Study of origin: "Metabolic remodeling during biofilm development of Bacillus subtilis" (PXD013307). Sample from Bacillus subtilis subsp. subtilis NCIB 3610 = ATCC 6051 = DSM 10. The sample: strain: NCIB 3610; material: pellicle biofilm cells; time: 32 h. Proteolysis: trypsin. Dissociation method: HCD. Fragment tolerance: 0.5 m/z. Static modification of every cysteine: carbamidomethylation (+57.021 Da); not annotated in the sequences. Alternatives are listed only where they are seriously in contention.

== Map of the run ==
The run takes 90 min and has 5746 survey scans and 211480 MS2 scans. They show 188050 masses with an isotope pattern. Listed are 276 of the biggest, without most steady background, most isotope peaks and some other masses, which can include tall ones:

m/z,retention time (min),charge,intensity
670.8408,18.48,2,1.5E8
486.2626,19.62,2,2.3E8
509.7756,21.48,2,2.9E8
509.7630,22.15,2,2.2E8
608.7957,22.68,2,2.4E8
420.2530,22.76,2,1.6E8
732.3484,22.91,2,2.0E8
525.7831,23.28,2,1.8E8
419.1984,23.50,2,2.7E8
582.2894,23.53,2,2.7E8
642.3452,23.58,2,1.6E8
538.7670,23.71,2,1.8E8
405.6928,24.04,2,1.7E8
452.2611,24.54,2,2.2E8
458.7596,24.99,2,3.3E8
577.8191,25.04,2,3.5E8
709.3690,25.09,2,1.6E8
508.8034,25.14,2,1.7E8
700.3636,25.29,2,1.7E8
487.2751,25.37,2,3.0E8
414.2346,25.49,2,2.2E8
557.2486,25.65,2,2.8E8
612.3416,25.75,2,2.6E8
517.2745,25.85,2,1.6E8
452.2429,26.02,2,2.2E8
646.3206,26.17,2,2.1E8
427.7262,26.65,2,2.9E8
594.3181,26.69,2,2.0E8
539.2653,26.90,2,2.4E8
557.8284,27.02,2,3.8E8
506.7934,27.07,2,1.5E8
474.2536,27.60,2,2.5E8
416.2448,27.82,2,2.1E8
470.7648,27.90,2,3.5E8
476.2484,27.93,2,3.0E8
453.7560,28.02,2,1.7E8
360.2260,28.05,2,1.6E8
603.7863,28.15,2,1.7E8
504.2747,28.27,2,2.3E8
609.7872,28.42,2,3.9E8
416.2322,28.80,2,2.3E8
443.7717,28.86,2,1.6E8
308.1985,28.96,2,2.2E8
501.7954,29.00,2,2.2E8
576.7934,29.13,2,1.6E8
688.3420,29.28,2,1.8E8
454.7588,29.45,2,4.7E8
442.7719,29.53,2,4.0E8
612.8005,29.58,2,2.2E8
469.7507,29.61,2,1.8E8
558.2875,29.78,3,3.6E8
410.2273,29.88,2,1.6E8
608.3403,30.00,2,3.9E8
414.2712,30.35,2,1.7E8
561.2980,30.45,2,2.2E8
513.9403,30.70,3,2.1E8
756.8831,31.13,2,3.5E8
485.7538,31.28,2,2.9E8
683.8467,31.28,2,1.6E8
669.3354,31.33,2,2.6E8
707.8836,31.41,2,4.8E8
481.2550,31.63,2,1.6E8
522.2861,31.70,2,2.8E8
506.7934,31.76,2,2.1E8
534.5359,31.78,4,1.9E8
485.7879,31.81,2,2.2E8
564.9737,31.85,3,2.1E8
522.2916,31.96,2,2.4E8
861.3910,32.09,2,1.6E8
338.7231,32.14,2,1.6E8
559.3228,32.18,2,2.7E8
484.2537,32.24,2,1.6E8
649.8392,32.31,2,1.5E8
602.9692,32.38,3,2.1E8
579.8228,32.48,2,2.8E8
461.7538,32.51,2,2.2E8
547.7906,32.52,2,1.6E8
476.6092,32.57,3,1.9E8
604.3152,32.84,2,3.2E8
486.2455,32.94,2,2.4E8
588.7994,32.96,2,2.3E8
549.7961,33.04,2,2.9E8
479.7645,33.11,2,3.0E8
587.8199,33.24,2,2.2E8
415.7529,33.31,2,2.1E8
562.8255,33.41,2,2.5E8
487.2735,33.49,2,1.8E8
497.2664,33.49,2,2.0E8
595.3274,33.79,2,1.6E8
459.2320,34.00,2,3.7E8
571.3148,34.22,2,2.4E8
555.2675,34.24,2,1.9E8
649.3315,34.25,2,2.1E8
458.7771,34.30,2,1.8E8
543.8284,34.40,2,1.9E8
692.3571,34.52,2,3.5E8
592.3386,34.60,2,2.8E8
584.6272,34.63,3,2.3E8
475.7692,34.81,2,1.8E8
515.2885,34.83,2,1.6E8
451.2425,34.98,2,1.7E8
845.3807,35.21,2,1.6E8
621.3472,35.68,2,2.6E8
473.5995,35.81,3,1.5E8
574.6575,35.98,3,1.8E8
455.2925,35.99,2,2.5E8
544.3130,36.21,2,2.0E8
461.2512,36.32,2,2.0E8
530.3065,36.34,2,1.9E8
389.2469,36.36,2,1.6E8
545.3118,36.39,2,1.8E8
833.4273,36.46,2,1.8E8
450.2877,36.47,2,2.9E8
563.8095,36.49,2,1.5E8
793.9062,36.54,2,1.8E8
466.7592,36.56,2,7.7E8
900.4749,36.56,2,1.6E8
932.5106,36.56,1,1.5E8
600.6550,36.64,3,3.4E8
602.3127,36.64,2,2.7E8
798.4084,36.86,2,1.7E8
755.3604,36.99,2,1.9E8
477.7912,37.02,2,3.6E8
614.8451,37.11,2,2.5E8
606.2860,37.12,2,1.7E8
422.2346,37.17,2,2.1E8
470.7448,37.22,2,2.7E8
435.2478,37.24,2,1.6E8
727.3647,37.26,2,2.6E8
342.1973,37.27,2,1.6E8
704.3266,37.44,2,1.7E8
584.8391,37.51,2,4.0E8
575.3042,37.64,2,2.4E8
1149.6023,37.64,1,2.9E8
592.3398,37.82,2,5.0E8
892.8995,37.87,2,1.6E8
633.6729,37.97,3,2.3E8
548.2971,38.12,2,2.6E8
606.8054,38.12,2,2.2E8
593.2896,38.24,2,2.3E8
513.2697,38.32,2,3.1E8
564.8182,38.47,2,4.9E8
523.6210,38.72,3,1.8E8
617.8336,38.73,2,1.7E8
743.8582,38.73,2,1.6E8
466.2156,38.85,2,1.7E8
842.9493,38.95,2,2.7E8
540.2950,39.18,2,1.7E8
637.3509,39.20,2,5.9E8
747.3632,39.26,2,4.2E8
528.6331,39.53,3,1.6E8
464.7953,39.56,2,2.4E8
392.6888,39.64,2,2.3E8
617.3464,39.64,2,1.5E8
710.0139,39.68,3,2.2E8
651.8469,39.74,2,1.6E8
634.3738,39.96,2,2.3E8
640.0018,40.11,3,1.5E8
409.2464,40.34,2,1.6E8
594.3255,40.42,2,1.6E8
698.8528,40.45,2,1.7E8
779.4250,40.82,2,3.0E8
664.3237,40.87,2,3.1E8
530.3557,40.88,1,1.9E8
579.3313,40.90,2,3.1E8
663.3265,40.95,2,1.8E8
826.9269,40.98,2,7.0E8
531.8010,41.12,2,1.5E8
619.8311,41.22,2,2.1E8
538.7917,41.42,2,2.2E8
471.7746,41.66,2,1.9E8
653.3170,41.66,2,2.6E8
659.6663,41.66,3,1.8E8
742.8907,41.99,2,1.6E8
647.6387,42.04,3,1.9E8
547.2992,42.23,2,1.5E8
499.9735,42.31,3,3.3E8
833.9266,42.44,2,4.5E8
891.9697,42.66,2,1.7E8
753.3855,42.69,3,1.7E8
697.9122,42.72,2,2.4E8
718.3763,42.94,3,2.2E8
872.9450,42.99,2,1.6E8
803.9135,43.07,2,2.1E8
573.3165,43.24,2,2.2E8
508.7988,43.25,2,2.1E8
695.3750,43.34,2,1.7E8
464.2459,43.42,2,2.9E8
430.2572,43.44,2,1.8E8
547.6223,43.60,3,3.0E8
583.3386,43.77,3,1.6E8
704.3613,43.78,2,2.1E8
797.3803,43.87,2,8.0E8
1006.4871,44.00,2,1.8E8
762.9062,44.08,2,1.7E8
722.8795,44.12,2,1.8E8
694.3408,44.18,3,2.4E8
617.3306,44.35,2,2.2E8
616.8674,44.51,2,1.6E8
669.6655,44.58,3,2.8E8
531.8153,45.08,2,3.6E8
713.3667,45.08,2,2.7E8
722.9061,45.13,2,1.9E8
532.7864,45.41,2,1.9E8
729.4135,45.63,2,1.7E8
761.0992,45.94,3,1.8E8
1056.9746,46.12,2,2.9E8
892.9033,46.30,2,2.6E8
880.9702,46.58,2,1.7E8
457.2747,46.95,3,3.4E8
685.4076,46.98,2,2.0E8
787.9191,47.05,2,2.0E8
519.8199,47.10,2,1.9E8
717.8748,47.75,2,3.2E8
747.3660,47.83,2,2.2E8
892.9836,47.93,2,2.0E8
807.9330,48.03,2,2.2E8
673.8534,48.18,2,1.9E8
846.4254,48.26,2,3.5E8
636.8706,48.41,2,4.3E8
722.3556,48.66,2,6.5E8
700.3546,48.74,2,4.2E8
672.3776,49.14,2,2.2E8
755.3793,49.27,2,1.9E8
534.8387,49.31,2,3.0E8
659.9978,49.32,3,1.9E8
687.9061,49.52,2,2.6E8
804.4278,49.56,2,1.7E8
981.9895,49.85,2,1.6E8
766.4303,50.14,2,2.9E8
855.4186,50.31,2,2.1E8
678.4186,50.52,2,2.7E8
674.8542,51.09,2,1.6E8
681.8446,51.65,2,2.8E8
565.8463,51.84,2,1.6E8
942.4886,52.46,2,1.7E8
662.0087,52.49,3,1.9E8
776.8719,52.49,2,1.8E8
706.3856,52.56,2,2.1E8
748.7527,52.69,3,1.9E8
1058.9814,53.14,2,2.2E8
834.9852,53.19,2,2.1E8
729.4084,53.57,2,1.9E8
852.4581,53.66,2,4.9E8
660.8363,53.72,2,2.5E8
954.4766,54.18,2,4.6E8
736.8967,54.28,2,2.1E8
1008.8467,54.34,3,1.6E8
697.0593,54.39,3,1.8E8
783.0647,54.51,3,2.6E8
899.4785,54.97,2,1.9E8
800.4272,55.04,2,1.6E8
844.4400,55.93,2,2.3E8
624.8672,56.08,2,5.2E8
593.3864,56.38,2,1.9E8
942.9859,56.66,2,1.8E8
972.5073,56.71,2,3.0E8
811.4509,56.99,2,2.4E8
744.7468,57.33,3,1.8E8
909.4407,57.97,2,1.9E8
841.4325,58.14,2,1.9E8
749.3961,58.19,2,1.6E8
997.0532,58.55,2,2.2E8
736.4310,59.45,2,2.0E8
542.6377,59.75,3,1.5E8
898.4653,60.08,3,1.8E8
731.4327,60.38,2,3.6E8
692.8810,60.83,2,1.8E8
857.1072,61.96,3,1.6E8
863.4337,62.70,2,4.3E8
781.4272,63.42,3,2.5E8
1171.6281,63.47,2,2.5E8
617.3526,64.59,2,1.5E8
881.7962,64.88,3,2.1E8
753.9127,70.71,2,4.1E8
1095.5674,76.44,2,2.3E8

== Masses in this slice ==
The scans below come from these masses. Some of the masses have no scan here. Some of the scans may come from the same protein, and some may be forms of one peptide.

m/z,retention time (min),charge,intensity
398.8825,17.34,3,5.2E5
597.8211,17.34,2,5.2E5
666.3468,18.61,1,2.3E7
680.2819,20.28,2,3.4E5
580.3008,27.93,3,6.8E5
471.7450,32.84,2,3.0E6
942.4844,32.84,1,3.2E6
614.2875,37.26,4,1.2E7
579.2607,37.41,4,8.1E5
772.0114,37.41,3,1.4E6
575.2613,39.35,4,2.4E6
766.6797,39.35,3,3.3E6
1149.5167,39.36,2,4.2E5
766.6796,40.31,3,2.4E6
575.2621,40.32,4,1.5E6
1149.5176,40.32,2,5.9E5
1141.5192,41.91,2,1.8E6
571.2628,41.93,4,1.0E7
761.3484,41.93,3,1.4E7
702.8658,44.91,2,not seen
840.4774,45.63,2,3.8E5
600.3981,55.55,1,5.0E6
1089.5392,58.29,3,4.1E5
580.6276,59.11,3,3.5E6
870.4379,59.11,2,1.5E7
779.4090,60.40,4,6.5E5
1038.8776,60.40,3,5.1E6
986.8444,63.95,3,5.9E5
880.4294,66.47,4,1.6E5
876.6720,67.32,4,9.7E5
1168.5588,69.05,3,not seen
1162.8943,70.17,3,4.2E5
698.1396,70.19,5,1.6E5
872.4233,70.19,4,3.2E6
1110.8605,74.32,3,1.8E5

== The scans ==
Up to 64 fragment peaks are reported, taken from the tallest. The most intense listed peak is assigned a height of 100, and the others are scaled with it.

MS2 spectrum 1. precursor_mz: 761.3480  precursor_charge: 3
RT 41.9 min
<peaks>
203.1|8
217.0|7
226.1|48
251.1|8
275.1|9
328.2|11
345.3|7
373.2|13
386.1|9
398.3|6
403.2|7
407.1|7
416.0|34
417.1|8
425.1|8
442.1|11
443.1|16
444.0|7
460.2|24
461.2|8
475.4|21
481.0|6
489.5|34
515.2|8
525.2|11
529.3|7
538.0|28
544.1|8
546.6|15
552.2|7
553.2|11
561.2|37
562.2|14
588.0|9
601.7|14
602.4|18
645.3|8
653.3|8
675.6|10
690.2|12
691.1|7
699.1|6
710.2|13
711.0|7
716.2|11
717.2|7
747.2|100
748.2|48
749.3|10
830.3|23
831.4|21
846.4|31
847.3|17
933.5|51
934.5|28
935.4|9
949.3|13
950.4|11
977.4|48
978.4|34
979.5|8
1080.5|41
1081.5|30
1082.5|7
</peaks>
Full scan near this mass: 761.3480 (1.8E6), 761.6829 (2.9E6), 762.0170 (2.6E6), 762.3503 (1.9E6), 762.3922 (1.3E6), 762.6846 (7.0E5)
Hits:
1. FMHHYNFPQFSVGETGPMR (99%)
Ion assignments: {"a2": 251.1, "y3-NH3": 386.1, "y3": 403.2, "b3 or b6^2": 416.0, "y4-H2O": 442.1, "y4-NH3": 443.1, "y4-NH3 iso1": 444.0, "y4": 460.2, "y4 iso1": 461.2, "b7^2": 489.5, "a4": 525.2, "b8^2": 538.0, "b4": 553.2, "y5": 561.2, "y5 iso1": 562.2, "b9^2": 601.7, "y12^2": 653.3, "b10^2": 675.6, "y6": 690.2, "b5": 716.2, "b5 iso1": 717.2, "y7": 747.2, "y7 iso1": 748.2, "b6": 830.3, "y8": 846.4, "y8 iso1": 847.3, "y9": 933.5, "y9 iso1": 934.5, "b7": 977.4, "b7 iso1": 978.4, "y10": 1080.5, "y10 iso1": 1081.5}

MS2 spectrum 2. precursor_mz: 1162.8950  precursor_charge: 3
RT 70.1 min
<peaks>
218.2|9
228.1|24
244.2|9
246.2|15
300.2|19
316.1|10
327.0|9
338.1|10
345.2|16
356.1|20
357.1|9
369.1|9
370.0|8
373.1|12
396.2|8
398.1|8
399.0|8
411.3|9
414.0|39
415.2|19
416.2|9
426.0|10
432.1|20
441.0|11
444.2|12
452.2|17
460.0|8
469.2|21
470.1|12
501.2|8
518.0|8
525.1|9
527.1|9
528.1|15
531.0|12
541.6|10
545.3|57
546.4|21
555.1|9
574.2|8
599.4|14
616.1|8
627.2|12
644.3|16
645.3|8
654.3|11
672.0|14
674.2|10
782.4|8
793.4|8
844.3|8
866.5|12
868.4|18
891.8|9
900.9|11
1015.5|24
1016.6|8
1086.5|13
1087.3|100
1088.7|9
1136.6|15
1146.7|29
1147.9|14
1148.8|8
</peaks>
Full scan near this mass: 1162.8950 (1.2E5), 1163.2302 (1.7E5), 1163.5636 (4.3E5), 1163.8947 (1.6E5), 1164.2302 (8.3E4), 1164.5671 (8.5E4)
Hits:
1. DAINMVEAGADEVPEEIMLEAIMFGHEEIKR (90%)
Ion assignments: {"b3": 300.2, "b4-H2O": 396.2, "b4": 414.0, "y4": 545.3, "y4 iso1": 546.4, "y9^2": 574.2, "b6-NH3": 627.2, "b6": 644.3, "b6 iso1": 645.3, "y6-H2O": 793.4, "b8": 844.3, "y7": 868.4, "y8": 1015.5, "y8 iso1": 1016.6, "y18^2": 1086.5, "b11": 1087.3, "y9": 1146.7, "y9 iso1": 1147.9}

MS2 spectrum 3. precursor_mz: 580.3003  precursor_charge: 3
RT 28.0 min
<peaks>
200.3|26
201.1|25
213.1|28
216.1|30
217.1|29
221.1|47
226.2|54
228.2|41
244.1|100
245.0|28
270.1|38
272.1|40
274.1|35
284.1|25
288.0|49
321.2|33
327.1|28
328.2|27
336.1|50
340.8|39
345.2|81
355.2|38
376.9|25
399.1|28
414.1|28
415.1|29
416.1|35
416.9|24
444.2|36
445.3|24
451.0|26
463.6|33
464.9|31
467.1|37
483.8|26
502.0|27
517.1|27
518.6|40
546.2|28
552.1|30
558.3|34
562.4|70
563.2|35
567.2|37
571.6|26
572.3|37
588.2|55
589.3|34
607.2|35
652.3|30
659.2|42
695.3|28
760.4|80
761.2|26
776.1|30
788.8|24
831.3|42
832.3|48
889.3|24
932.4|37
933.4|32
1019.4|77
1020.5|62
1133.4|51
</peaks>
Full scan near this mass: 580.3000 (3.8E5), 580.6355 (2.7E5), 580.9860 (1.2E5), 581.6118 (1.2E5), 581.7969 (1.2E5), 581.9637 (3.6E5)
Hits:
1. YGDTAVLSTATASKEPK (99%)
Ion assignments: {"b2": 221.1, "y2": 244.1, "b3": 336.1, "y8^2": 416.1, "y9^2": 467.1, "y11^2 or b12-H2O^2": 567.2, "y5": 588.2, "b6": 607.2, "y13^2": 652.3, "y6": 659.2, "y7": 760.4, "y7 iso1": 761.2, "y16^2": 788.8, "y8": 831.3, "y9": 932.4, "y10": 1019.4, "y10 iso1": 1020.5}

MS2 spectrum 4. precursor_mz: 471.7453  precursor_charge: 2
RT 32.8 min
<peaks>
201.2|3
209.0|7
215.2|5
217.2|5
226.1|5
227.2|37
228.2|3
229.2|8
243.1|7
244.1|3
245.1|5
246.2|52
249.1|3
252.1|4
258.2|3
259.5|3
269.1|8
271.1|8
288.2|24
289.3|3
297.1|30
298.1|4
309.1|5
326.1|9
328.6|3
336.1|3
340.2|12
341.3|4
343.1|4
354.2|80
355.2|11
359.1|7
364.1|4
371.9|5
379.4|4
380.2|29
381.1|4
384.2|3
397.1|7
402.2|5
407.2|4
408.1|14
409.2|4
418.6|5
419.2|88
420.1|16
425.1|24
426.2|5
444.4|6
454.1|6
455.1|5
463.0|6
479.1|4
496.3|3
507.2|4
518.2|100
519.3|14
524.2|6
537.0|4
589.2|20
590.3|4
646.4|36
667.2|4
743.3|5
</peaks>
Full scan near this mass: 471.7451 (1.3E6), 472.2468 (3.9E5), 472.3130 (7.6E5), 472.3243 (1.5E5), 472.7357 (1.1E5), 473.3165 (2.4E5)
Hits:
1. (pyro)-QANGAVMIR (99%)
Ion assignments: {"a3": 269.1, "y2-NH3": 271.1, "y2": 288.2, "b3": 297.1, "a4": 326.1, "b4-H2O": 336.1, "b4": 354.2, "b4 iso1": 355.2, "y3-NH3": 402.2, "b5-H2O": 407.2, "b5-NH3": 408.1, "b5-NH3 iso1": 409.2, "y3": 419.2, "y3 iso1": 420.1, "b5": 425.1, "b5 iso1": 426.2, "b6-NH3": 507.2, "y4": 518.2, "y4 iso1": 519.3, "b6": 524.2, "y5": 589.2, "y5 iso1": 590.3, "y6": 646.4}

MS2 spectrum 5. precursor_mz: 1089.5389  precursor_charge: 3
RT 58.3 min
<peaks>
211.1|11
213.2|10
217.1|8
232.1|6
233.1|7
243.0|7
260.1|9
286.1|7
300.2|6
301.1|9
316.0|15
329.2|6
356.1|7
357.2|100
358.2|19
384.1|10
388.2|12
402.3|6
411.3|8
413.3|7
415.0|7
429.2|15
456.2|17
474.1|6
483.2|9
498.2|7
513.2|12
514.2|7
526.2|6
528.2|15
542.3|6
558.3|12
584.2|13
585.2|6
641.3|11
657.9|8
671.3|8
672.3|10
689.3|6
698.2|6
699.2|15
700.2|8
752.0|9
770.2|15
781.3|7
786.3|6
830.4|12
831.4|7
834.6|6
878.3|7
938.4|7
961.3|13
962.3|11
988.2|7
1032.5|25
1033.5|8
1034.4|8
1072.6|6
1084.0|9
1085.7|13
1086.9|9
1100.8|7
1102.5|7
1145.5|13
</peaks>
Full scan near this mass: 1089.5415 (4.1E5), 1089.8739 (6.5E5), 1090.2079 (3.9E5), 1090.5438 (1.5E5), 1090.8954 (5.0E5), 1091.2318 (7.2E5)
Hits:
1. LVSEVLESNGSTSQASICASTLAMMDAGVPIK (99%)
Ion assignments: {"y2": 260.1, "b3": 300.2, "y3": 357.2, "y3 iso1": 358.2, "b4": 429.2, "y4": 456.2, "y5": 513.2, "b5": 528.2, "b11^2": 558.3, "y6": 584.2, "y6 iso1": 585.2, "b6": 641.3, "y7": 699.2, "y7 iso1": 700.2, "b15^2": 752.0, "b16-H2O^2": 786.3, "y8": 830.4, "y8 iso1": 831.4, "y9": 961.3, "y10": 1032.5, "y10 iso1": 1033.5, "y11": 1145.5}

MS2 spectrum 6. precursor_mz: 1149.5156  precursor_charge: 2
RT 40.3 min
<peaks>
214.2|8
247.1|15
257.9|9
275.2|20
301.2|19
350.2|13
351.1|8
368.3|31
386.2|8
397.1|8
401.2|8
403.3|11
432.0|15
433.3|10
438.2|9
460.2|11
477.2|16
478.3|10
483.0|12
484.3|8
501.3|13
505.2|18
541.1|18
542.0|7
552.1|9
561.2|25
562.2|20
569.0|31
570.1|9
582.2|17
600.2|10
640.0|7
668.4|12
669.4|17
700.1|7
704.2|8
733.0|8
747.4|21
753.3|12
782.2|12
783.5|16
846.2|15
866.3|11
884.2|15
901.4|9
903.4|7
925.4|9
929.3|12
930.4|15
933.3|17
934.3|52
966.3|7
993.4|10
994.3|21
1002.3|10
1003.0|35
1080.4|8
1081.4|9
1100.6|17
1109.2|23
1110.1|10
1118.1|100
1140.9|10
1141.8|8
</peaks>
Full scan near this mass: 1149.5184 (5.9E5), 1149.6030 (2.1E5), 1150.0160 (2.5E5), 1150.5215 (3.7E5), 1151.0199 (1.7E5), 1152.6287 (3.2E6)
Compared with scan 1, the neutral mass is about 15.99 Da heavier. Recurring here: scan 1's y4, y5, y7, y9 and y10. Shifted by that mass: that scan's b4 to 569.0.
Hits:
1. FM(ox)HHYNFPQFSVGETGPMR (99%)
Ion assignments: {"b3": 432.0, "y4": 460.2, "a4": 541.1, "y5": 561.2, "b4": 569.0, "b4 iso1": 570.1, "a5": 704.2, "y7": 747.4, "b6 or y8": 846.2, "y9": 933.3, "y16^2": 934.3, "b7 or y17-H2O^2": 993.4, "y17^2": 1002.3, "y10": 1080.4}

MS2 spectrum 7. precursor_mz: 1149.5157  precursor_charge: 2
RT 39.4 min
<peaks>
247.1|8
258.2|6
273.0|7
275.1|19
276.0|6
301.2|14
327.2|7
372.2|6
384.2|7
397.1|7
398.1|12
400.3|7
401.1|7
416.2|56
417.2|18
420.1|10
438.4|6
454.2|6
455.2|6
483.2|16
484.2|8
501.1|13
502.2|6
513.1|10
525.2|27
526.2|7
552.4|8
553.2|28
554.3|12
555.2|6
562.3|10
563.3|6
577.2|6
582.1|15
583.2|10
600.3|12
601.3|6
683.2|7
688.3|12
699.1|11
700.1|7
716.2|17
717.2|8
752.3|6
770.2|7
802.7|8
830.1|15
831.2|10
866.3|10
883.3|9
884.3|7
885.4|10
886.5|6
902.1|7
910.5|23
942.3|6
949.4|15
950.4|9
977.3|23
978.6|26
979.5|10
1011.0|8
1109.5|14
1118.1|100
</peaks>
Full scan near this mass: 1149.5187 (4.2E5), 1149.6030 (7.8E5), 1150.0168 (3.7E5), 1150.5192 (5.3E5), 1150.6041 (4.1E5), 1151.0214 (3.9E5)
Relative to scan 1, the neutral mass is about 15.99 Da heavier. Recurring here: scan 1's b4, b5, b6 and b7. Moved by the same mass: that scan's y5 to 577.2, y9 to 949.4.
Hits:
1. FMHHYNFPQFSVGETGPM(ox)R (90%)
Ion assignments: {"b3-H2O": 398.1, "b3": 416.2, "b3 iso1": 417.2, "a4": 525.2, "b4": 553.2, "b4 iso1": 554.3, "y5": 577.2, "a5 or y6-H2O": 688.3, "b5": 716.2, "b5 iso1": 717.2, "b6": 830.1, "b6 iso1": 831.2, "y9": 949.4, "y9 iso1": 950.4, "b7": 977.3}

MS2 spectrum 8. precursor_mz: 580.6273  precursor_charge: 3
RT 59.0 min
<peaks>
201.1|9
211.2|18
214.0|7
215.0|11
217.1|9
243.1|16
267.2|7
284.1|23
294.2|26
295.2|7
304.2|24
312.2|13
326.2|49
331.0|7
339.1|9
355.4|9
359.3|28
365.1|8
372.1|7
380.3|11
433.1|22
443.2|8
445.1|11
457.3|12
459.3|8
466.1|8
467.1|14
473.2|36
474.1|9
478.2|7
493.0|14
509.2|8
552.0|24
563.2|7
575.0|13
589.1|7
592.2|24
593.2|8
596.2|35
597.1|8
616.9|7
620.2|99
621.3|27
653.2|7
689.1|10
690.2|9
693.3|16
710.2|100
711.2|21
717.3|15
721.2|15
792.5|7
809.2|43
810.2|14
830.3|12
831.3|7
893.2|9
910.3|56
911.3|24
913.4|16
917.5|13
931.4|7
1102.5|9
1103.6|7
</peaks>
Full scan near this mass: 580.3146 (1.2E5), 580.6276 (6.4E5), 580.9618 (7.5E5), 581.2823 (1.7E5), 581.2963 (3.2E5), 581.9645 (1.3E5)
Hits:
1. PLDFFPLTVNYEER (99%)
Ion assignments: {"b2": 211.2, "y3^2": 217.1, "y2": 304.2, "b3": 326.2, "y3": 433.1, "a4": 445.1, "b8-H2O^2": 457.3, "b8^2": 466.1, "b4": 473.2, "b4 iso1": 474.1, "y4": 596.2, "y4 iso1": 597.1, "b5": 620.2, "b5 iso1": 621.3, "y5-NH3": 693.3, "y5": 710.2, "y5 iso1": 711.2, "b6": 717.3, "y6": 809.2, "y6 iso1": 810.2, "b7": 830.3, "b7 iso1": 831.3, "y7": 910.3, "y7 iso1": 911.3, "b8-H2O": 913.4, "b8": 931.4}

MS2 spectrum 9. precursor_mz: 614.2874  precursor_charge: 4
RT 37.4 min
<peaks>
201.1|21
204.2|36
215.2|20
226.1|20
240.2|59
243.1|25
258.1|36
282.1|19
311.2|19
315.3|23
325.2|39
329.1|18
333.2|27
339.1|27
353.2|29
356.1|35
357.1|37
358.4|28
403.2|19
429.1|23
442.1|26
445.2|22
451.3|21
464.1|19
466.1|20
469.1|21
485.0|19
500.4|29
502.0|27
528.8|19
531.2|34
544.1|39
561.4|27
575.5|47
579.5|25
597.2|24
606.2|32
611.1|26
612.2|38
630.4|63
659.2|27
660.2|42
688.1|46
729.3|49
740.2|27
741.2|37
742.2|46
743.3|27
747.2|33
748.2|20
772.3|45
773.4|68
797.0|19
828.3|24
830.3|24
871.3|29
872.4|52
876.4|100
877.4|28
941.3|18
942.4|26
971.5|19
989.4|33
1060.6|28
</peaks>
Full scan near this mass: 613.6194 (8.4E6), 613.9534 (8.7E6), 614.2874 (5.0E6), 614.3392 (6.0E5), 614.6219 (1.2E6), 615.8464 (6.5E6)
Against scan 1, this peptide measures about 172.10 Da heavier. The peaks in common include scan 1's y3, y5 and y7. Shifted by that mass, divided by the ion's charge: that scan's b7^2 to 575.5 (b8^2 here), b9^2 to 688.1 (b10^2 here).
Hits:
1. RFM(ox)HHYNFPQFSVGETGPMR (90%)
Ion assignments: {"b3^2": 226.1, "y3": 403.2, "y4-H2O": 442.1, "b3": 451.3, "y5": 561.4, "b8^2": 575.5, "b10^2": 688.1, "y7": 747.2, "y7 iso1": 748.2, "y8-H2O": 828.3, "b6-NH3": 871.3}

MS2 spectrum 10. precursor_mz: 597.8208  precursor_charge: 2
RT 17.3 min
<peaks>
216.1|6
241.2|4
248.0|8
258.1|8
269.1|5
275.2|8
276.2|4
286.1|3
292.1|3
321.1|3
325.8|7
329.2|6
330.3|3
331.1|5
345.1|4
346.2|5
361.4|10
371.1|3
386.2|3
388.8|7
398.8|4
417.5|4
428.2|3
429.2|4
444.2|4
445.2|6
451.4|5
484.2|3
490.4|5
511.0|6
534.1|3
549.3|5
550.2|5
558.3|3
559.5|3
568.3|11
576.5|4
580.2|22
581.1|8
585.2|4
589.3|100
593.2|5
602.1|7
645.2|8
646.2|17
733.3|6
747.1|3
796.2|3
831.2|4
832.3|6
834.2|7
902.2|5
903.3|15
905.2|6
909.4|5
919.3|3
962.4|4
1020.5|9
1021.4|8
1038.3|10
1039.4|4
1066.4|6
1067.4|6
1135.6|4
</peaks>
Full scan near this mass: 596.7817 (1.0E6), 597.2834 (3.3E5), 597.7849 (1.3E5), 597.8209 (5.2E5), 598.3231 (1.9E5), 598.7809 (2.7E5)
Hits:
1. REIGHGALGER (98%)
Ion assignments: {"a2": 258.1, "b2-NH3": 269.1, "a3": 371.1, "a4": 428.2, "y6-NH3": 585.2, "b5": 593.2, "y6": 602.1, "y8": 796.2, "b8": 834.2, "y9": 909.4, "b10": 1020.5, "y10": 1038.3, "y10 iso1": 1039.4}

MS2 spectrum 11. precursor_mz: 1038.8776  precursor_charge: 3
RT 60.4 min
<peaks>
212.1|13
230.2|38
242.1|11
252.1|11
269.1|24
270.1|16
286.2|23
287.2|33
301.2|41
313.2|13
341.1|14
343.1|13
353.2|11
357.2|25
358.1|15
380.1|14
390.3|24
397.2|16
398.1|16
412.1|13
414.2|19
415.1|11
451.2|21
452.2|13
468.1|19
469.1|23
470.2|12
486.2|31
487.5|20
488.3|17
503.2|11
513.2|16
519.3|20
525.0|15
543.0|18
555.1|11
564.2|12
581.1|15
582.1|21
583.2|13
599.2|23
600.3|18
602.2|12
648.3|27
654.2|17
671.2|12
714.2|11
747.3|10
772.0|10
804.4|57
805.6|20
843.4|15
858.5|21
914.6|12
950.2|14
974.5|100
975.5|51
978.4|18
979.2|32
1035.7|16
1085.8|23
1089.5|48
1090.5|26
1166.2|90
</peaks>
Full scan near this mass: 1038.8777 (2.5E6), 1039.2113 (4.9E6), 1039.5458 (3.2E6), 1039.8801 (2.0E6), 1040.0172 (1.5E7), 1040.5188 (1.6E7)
Hits:
1. GQTQALSVCTLGALGDVQILDGLGVEESKR (99%)
Ion assignments: {"y2-NH3": 286.2, "b3": 287.2, "y3": 390.3, "b4-H2O": 397.2, "b5-H2O": 468.1, "b5-NH3": 469.1, "b5": 486.2, "y4": 519.3, "b6": 599.2, "y5": 648.3, "y6": 747.3, "y7": 804.4, "y7 iso1": 805.6, "y17^2": 914.6, "y18^2": 950.2, "y9": 974.5, "y9 iso1": 975.5, "y19^2": 978.4, "y21^2": 1085.8, "y10": 1089.5, "y10 iso1": 1090.5}

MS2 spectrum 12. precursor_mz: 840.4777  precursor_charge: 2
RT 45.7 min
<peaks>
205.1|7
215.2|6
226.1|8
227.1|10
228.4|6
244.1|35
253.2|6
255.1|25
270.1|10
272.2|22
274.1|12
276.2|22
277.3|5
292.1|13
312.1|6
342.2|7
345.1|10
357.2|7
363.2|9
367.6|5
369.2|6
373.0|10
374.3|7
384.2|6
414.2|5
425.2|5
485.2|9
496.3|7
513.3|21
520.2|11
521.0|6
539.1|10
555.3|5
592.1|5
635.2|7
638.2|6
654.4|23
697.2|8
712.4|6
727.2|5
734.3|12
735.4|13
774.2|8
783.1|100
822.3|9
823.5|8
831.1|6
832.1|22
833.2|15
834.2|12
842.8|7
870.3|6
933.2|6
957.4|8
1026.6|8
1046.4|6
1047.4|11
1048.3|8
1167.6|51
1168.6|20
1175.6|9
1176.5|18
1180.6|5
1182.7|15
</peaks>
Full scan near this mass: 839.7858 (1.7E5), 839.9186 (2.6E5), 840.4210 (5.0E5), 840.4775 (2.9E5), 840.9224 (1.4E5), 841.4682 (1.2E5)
Hits:
1. DQIRPLSSEVGLLPR (99%)
Ion assignments: {"b2-H2O": 226.1, "b2-NH3": 227.1, "b2": 244.1, "y2-NH3": 255.1, "y2": 272.2, "b3": 357.2, "a4": 485.2, "b4-NH3": 496.3, "b4": 513.3, "y5": 555.3, "y6": 654.4, "y14^2": 783.1, "y9": 957.4, "b9": 1026.6, "y11": 1167.6, "y11 iso1": 1168.6, "b11": 1182.7}

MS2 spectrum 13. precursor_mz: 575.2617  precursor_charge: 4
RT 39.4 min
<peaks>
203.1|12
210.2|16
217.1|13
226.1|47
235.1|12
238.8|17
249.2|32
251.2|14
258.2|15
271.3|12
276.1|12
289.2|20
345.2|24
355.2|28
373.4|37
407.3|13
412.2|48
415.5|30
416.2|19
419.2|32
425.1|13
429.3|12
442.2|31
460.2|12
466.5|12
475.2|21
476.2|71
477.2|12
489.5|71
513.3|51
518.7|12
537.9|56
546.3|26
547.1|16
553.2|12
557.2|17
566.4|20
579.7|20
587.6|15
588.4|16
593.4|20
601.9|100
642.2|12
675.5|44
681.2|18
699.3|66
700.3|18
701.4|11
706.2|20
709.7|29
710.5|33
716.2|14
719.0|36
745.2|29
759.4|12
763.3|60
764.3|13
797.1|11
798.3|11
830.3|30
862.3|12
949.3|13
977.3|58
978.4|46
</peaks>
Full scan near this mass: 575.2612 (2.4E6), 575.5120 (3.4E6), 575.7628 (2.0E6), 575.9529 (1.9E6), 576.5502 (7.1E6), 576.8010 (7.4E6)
Same neutral mass as scan 7, at another charge and at about the same time. The peaks in common include scan 7's b3, b4, b5, b6, b7 and y9.
Hits:
1. FMHHYNFPQFSVGETGPM(ox)R (99%)
Ion assignments: {"y3^2": 210.2, "y4^2": 238.8, "y5^2": 289.2, "b3": 416.2, "y3": 419.2, "y9^2": 475.2, "y4": 476.2, "y4 iso1": 477.2, "b7^2": 489.5, "b8^2": 537.9, "b4": 553.2, "b9^2": 601.9, "b10^2": 675.5, "y6": 706.2, "b11-H2O^2": 709.7, "b5": 716.2, "b11^2": 719.0, "y7-H2O": 745.2, "b12-H2O^2": 759.4, "y7": 763.3, "y7 iso1": 764.3, "b13^2": 797.1, "b6": 830.3, "y8": 862.3, "y9": 949.3, "b7": 977.3, "b7 iso1": 978.4}

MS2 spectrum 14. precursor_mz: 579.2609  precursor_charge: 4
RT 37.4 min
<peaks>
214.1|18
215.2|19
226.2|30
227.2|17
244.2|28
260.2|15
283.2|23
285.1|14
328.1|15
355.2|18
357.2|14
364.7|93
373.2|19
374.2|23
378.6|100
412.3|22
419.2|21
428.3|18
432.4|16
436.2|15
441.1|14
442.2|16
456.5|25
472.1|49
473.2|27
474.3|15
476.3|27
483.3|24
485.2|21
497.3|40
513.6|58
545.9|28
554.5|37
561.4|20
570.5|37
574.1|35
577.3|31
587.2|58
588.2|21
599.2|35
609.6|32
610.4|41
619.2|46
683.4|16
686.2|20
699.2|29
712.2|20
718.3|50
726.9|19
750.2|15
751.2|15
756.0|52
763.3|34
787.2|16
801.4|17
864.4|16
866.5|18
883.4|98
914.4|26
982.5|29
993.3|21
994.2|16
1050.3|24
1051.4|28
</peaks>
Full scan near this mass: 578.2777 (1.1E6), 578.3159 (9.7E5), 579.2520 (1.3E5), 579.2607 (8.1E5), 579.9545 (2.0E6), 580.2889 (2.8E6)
Against scan 13, the neutral mass is about 16.00 Da heavier. The peaks in common include scan 13's y3, y4 and y7. Moved by the same mass, divided by the ion's charge: scan 13's b7 to 993.3, b7^2 to 497.3, b8^2 to 545.9, b9^2 to 609.6, b10^2 to 683.4.
Hits:
1. FM(ox)HHYNFPQFSVGETGPM(ox)R (99%)
Ion assignments: {"b4^2": 285.1, "y3": 419.2, "y4": 476.3, "b7^2": 497.3, "b8^2": 545.9, "y5": 577.3, "b9^2": 609.6, "b10^2": 683.4, "b11^2": 726.9, "y7": 763.3, "b7": 993.3, "b7 iso1": 994.2}

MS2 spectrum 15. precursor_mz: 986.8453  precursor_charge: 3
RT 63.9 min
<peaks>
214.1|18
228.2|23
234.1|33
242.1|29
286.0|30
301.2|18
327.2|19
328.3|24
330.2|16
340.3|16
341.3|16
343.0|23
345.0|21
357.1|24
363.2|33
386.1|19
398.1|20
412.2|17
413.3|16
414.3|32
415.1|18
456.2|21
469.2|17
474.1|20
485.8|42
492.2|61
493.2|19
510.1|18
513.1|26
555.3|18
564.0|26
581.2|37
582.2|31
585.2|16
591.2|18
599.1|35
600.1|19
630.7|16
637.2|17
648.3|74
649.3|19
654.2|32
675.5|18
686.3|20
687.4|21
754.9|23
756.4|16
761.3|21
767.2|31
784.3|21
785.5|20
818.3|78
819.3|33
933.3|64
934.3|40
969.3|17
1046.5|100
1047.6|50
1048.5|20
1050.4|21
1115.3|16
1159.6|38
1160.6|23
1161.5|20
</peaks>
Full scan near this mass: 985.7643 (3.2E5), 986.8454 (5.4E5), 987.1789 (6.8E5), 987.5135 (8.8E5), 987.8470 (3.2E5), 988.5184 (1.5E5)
Relative to scan 11, this peptide measures about 156.10 Da lighter. Shifted by that mass: scan 11's y3 to 234.1 (y2 here), y4 to 363.2 (y3 here), y5 to 492.2 (y4 here), y6 to 591.2 (y5 here), y7 to 648.3 (y6 here).
Hits:
1. GQTQALSVCTLGALGDVQILDGLGVEESK (99%)
Ion assignments: {"y2": 234.1, "y3": 363.2, "b4-NH3": 398.1, "y4": 492.2, "y4 iso1": 493.2, "y5": 591.2, "y6": 648.3, "y6 iso1": 649.3, "b7": 686.3, "y7": 761.3, "y8": 818.3, "y8 iso1": 819.3, "y9": 933.3, "y9 iso1": 934.3, "y10": 1046.5, "y10 iso1": 1047.6, "y11 or b11": 1159.6}

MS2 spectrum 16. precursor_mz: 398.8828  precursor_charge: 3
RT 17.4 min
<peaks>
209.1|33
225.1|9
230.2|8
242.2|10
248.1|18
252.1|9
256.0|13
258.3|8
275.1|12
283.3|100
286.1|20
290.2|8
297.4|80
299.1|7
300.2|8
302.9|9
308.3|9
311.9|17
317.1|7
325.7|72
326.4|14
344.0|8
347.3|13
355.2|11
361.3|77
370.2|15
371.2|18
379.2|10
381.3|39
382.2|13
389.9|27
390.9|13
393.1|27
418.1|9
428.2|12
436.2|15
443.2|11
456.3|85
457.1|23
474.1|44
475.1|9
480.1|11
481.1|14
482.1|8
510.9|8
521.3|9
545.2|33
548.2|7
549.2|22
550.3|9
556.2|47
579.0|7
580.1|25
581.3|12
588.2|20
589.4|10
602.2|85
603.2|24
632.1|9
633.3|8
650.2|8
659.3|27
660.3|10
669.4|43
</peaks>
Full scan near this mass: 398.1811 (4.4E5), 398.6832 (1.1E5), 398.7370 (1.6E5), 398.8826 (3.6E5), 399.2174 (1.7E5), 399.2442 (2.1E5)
Hits:
1. REIGHGALGER (99%)
Ion assignments: {"b2": 286.1, "b5^2": 297.4, "b6^2": 325.7, "y3-NH3": 344.0, "b7^2 or y3": 361.3, "y7^2": 370.2, "a3": 371.2, "precursor-H2O^3": 393.1, "b4": 456.3, "b4 iso1": 457.1, "y4": 474.1, "y4 iso1": 475.1, "y5": 545.2, "y6": 602.2, "y6 iso1": 603.2, "b6": 650.2}

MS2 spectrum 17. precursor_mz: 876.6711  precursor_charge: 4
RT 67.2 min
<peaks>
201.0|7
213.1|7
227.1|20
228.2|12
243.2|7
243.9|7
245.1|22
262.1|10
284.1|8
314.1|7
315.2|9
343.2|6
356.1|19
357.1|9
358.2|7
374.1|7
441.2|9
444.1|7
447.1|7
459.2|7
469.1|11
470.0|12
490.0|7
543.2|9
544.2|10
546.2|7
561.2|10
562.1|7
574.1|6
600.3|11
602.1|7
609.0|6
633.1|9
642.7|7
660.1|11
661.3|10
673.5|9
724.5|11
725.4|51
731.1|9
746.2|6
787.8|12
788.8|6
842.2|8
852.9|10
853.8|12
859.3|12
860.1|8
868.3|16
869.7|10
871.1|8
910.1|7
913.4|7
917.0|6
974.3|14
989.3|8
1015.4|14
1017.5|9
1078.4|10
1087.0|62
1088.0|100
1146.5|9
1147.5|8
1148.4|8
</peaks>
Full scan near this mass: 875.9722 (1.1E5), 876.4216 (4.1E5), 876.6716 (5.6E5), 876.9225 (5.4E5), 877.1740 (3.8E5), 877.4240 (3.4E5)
Hits:
1. DAINM(ox)VEAGADEVPEEIMLEAIMFGHEEIKR with an M+1 precursor (20%)
2. DAINM(ox)VEAGADEVPEEIMLEAIMFGHEEIKR(cit) (10%)
The extra dalton could be deamidation or an isotope peak.
Ion assignments for the first candidate: {"b5": 561.2, "b6": 660.1, "y7": 868.3, "y8": 1015.4, "b20^2 or y18^2": 1087.0, "y9": 1146.5}

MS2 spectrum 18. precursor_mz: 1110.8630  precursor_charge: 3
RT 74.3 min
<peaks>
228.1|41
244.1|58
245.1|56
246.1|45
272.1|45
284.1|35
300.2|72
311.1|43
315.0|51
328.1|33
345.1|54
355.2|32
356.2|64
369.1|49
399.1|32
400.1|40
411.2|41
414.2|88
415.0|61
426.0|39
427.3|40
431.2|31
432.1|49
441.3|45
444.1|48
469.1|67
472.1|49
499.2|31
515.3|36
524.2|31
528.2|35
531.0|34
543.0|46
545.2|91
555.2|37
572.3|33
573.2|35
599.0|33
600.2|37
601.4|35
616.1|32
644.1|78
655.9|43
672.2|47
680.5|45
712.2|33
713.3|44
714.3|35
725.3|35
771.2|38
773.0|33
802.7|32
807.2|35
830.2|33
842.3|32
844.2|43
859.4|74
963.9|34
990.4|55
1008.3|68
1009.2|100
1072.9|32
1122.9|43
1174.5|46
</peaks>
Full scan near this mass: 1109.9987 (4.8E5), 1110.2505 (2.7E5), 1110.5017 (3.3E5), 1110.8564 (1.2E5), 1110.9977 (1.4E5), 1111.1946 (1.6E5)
Relative to scan 2, this peptide measures about 156.10 Da lighter. Shared peaks include scan 2's b3 and b4. Shifted by that mass: scan 2's y7 to 712.2 (y6 here), y8 to 859.4 (y7 here), y9 to 990.4 (y8 here).
Hits:
1. DAINMVEAGADEVPEEIMLEAIMFGHEEIK (90%)
Ion assignments: {"a3": 272.1, "b3": 300.2, "b4": 414.2, "b5": 545.2, "y6": 712.2, "y7": 859.4, "y8": 990.4, "y10": 1174.5}

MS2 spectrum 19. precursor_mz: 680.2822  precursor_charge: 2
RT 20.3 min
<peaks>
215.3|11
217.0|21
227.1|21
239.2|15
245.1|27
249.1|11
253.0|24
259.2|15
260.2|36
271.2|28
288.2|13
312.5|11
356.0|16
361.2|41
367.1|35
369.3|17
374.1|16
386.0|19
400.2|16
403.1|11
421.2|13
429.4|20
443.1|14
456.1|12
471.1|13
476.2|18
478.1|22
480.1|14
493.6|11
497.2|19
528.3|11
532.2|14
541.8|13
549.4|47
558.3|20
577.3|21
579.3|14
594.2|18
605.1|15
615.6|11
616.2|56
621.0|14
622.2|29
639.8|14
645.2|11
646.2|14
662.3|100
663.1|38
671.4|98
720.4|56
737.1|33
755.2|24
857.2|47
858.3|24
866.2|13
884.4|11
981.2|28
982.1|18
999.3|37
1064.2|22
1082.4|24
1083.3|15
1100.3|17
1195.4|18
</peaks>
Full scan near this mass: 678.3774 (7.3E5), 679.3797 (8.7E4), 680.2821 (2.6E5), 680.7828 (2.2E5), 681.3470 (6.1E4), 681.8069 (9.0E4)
Hits:
1. EDEEHDEDTIK (99%)
Ion assignments: {"a2": 217.0, "b2-H2O": 227.1, "b2": 245.1, "y2": 260.2, "b3-H2O": 356.0, "y3": 361.2, "b3": 374.1, "y7^2": 429.4, "y4": 476.2, "y9-H2O^2": 549.4, "y9^2": 558.3, "y10^2": 616.2, "b5-H2O": 622.2, "precursor-H2O^2": 671.4, "y6": 720.4, "b6-H2O": 737.1, "b6": 755.2, "y7": 857.2, "y7 iso1": 858.3, "b7-H2O": 866.2, "b8-H2O": 981.2, "b8-H2O iso1": 982.1, "b8": 999.3, "b9-H2O": 1082.4, "b9-H2O iso1": 1083.3, "b9": 1100.3, "b10-H2O": 1195.4}

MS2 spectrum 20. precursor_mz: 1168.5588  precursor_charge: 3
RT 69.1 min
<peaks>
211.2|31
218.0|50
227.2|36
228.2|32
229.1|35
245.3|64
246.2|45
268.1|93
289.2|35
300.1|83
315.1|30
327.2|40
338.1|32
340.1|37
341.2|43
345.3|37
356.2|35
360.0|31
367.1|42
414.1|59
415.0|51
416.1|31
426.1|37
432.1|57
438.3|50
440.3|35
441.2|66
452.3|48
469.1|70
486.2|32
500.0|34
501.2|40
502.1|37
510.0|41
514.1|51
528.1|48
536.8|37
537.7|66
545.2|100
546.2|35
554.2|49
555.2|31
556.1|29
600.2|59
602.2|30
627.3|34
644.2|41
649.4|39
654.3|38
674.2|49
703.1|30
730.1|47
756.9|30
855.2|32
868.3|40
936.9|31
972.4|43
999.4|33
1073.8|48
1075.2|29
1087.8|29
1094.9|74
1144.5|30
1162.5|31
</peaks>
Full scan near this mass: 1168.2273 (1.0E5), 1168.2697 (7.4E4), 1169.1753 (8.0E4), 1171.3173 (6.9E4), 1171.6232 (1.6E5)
Hits:
1. DAINMVEAGADEVPEEIMLEAIM(ox)FGHEEIKR with an M+1 precursor (55%)
2. DAIN(deam)MVEAGADEVPEEIMLEAIM(ox)FGHEEIKR (20%)
3. DAINMVEAGADEVPEEIM(ox)LEAIMFGHEEIKR with an M+1 precursor (15%)
Ion assignments for the first candidate: {"b3": 300.1, "b4": 414.1, "b5": 545.2, "b5 iso1": 546.2, "b6": 644.2, "y5": 674.2, "y7": 868.3, "b10": 972.4, "y9-H2O or y19^2": 1144.5, "y9": 1162.5}

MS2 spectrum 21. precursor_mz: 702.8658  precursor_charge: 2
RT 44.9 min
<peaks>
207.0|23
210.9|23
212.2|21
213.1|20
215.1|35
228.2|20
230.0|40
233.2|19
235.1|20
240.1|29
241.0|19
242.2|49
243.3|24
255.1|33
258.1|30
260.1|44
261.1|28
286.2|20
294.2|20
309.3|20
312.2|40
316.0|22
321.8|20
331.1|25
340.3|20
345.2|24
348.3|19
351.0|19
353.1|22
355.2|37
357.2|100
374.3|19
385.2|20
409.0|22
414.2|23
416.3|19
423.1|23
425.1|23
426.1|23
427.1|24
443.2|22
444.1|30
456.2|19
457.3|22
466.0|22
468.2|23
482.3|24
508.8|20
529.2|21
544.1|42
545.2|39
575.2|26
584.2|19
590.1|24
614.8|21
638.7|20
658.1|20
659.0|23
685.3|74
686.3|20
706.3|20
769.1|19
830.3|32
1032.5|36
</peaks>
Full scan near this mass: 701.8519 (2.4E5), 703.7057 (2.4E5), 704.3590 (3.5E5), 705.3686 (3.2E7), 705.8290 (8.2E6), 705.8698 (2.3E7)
Relative to scan 5, this peptide measures about 1861.88 Da lighter. Recurring here: scan 5's y3, y4, y6, y8 and y10.
Hits:
1. ASTLAMMDAGVPIK (99%)
Ion assignments: {"y2-H2O or b3-H2O": 242.2, "b3 or y2": 260.1, "a4": 345.2, "b4-H2O": 355.2, "y3": 357.2, "b5-H2O": 426.1, "b5": 444.1, "y4": 456.2, "b6": 575.2, "y6": 584.2, "b7": 706.3, "y8": 830.3, "y10": 1032.5}

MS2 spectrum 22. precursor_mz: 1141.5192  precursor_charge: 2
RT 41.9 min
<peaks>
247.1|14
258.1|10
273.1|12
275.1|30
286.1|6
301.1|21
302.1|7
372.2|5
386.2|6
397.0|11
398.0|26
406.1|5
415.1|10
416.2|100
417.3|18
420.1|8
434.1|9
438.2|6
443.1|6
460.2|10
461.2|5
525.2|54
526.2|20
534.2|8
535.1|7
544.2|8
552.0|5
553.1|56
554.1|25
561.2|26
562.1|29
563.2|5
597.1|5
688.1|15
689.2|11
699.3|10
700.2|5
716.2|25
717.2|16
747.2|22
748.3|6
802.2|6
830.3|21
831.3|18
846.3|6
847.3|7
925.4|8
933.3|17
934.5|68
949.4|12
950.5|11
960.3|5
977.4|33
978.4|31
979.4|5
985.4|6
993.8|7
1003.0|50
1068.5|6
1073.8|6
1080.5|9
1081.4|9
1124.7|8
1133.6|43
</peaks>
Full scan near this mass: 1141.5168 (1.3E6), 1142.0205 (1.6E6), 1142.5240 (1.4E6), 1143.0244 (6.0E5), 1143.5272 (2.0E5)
Same neutral mass as scan 1, in a different charge state and at about the same time. Recurring here: that scan's b6, b7, y4, y5, y7, y8, y9 and y10.
Hits:
1. FMHHYNFPQFSVGETGPMR (99%)
Ion assignments: {"y3-NH3": 386.2, "b3-H2O": 398.0, "b3": 416.2, "b3 iso1": 417.3, "y4-NH3": 443.1, "y4": 460.2, "a4": 525.2, "y5-NH3": 544.2, "b4": 553.1, "b4 iso1": 554.1, "y5": 561.2, "a5": 688.1, "b5": 716.2, "y7": 747.2, "y7 iso1": 748.3, "a6": 802.2, "b6": 830.3, "y8": 846.3, "y9": 933.3, "a7": 949.4, "b7-NH3": 960.3, "b7": 977.4, "y17^2": 1003.0, "y10": 1080.5}

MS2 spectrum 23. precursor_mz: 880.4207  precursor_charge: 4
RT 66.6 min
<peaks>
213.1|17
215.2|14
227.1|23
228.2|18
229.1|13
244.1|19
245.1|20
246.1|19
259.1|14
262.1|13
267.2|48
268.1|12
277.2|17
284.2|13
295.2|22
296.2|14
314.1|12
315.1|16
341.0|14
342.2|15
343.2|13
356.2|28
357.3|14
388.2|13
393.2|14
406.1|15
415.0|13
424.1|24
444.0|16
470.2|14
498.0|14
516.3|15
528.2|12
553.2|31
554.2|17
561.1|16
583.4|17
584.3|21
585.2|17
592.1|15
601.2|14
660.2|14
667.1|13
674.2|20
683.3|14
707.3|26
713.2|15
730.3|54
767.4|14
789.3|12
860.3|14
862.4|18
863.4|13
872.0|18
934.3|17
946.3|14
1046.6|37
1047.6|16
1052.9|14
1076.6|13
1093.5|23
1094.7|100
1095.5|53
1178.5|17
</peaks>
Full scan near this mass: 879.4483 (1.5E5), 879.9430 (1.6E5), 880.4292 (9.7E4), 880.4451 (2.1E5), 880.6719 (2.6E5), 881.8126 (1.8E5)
Hits:
1. DAINM(ox)VEAGADEVPEEIM(ox)LEAIMFGHEEIKR (80%)
2. DAINM(ox)VEAGADEVPEEIMLEAIM(ox)FGHEEIKR (5%)
The doubt is over which residue is modified.
Ion assignments for the first candidate: {"b5": 561.1, "b6": 660.2, "y5": 674.2, "y18^3 or y12^2": 730.3, "b7": 789.3, "b8": 860.3, "y18^2": 1094.7}

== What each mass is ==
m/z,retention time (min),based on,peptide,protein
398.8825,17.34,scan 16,REIGHGALGER,pnp
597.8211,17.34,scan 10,REIGHGALGER,pnp
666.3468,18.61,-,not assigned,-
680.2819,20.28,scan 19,EDEEHDEDTIK,pnp
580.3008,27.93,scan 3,YGDTAVLSTATASKEPK,pnp
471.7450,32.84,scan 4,(pyro)-QANGAVMIR,pnp
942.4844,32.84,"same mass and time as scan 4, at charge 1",(pyro)-QANGAVMIR,pnp
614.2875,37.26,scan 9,RFM(ox)HHYNFPQFSVGETGPMR,pnp
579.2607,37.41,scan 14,FM(ox)HHYNFPQFSVGETGPM(ox)R,pnp
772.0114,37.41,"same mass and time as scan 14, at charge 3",FM(ox)HHYNFPQFSVGETGPM(ox)R,pnp
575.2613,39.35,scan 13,FMHHYNFPQFSVGETGPM(ox)R,pnp
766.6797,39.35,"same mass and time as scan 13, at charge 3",FMHHYNFPQFSVGETGPM(ox)R,pnp
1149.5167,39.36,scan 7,FMHHYNFPQFSVGETGPM(ox)R,pnp
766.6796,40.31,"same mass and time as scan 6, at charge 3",FM(ox)HHYNFPQFSVGETGPMR,pnp
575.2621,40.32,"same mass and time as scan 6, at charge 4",FM(ox)HHYNFPQFSVGETGPMR,pnp
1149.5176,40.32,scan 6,FM(ox)HHYNFPQFSVGETGPMR,pnp
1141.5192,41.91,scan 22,FMHHYNFPQFSVGETGPMR,pnp
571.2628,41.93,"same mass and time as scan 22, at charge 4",FMHHYNFPQFSVGETGPMR,pnp
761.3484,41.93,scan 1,FMHHYNFPQFSVGETGPMR,pnp
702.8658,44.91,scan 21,ASTLAMMDAGVPIK,pnp
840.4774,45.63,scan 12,DQIRPLSSEVGLLPR,pnp
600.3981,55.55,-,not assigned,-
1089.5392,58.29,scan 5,LVSEVLESNGSTSQASICASTLAMMDAGVPIK,pnp
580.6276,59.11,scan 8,PLDFFPLTVNYEER,pnp
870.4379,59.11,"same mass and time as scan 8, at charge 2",PLDFFPLTVNYEER,pnp
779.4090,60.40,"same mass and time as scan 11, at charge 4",GQTQALSVCTLGALGDVQILDGLGVEESKR,pnp
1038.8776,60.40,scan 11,GQTQALSVCTLGALGDVQILDGLGVEESKR,pnp
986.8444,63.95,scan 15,GQTQALSVCTLGALGDVQILDGLGVEESK,pnp
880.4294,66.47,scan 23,DAINM(ox)VEAGADEVPEEIM(ox)LEAIMFGHEEIKR (site uncertain),pnp
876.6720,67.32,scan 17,DAINM(ox)VEAGADEVPEEIMLEAIMFGHEEIKR with an M+1 precursor (only a guess),"pnp, if the peptide is right"
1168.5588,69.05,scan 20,DAINMVEAGADEVPEEIMLEAIM(ox)FGHEEIKR with an M+1 precursor (modification uncertain),pnp
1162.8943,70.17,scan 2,DAINMVEAGADEVPEEIMLEAIMFGHEEIKR,pnp
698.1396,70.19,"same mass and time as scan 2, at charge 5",DAINMVEAGADEVPEEIMLEAIMFGHEEIKR,pnp
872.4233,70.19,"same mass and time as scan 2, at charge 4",DAINMVEAGADEVPEEIMLEAIMFGHEEIKR,pnp
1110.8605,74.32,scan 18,DAINMVEAGADEVPEEIMLEAIMFGHEEIK,pnp

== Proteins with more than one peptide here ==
- Scans 1, 2, 3, 4, 5, 6, 7, 8, 9, 10, 11, 12, 13, 14, 15, 16, 18, 19, 20, 21, 22 and 23: 14 peptides of Polyribonucleotide nucleotidyltransferase (pnp, P50849). These scans cover residues 27-66, 184-214, 282-292, 323-337, 347-395, 400-410 and 428-459 of its 705 residues. Scan 17 may belong here too.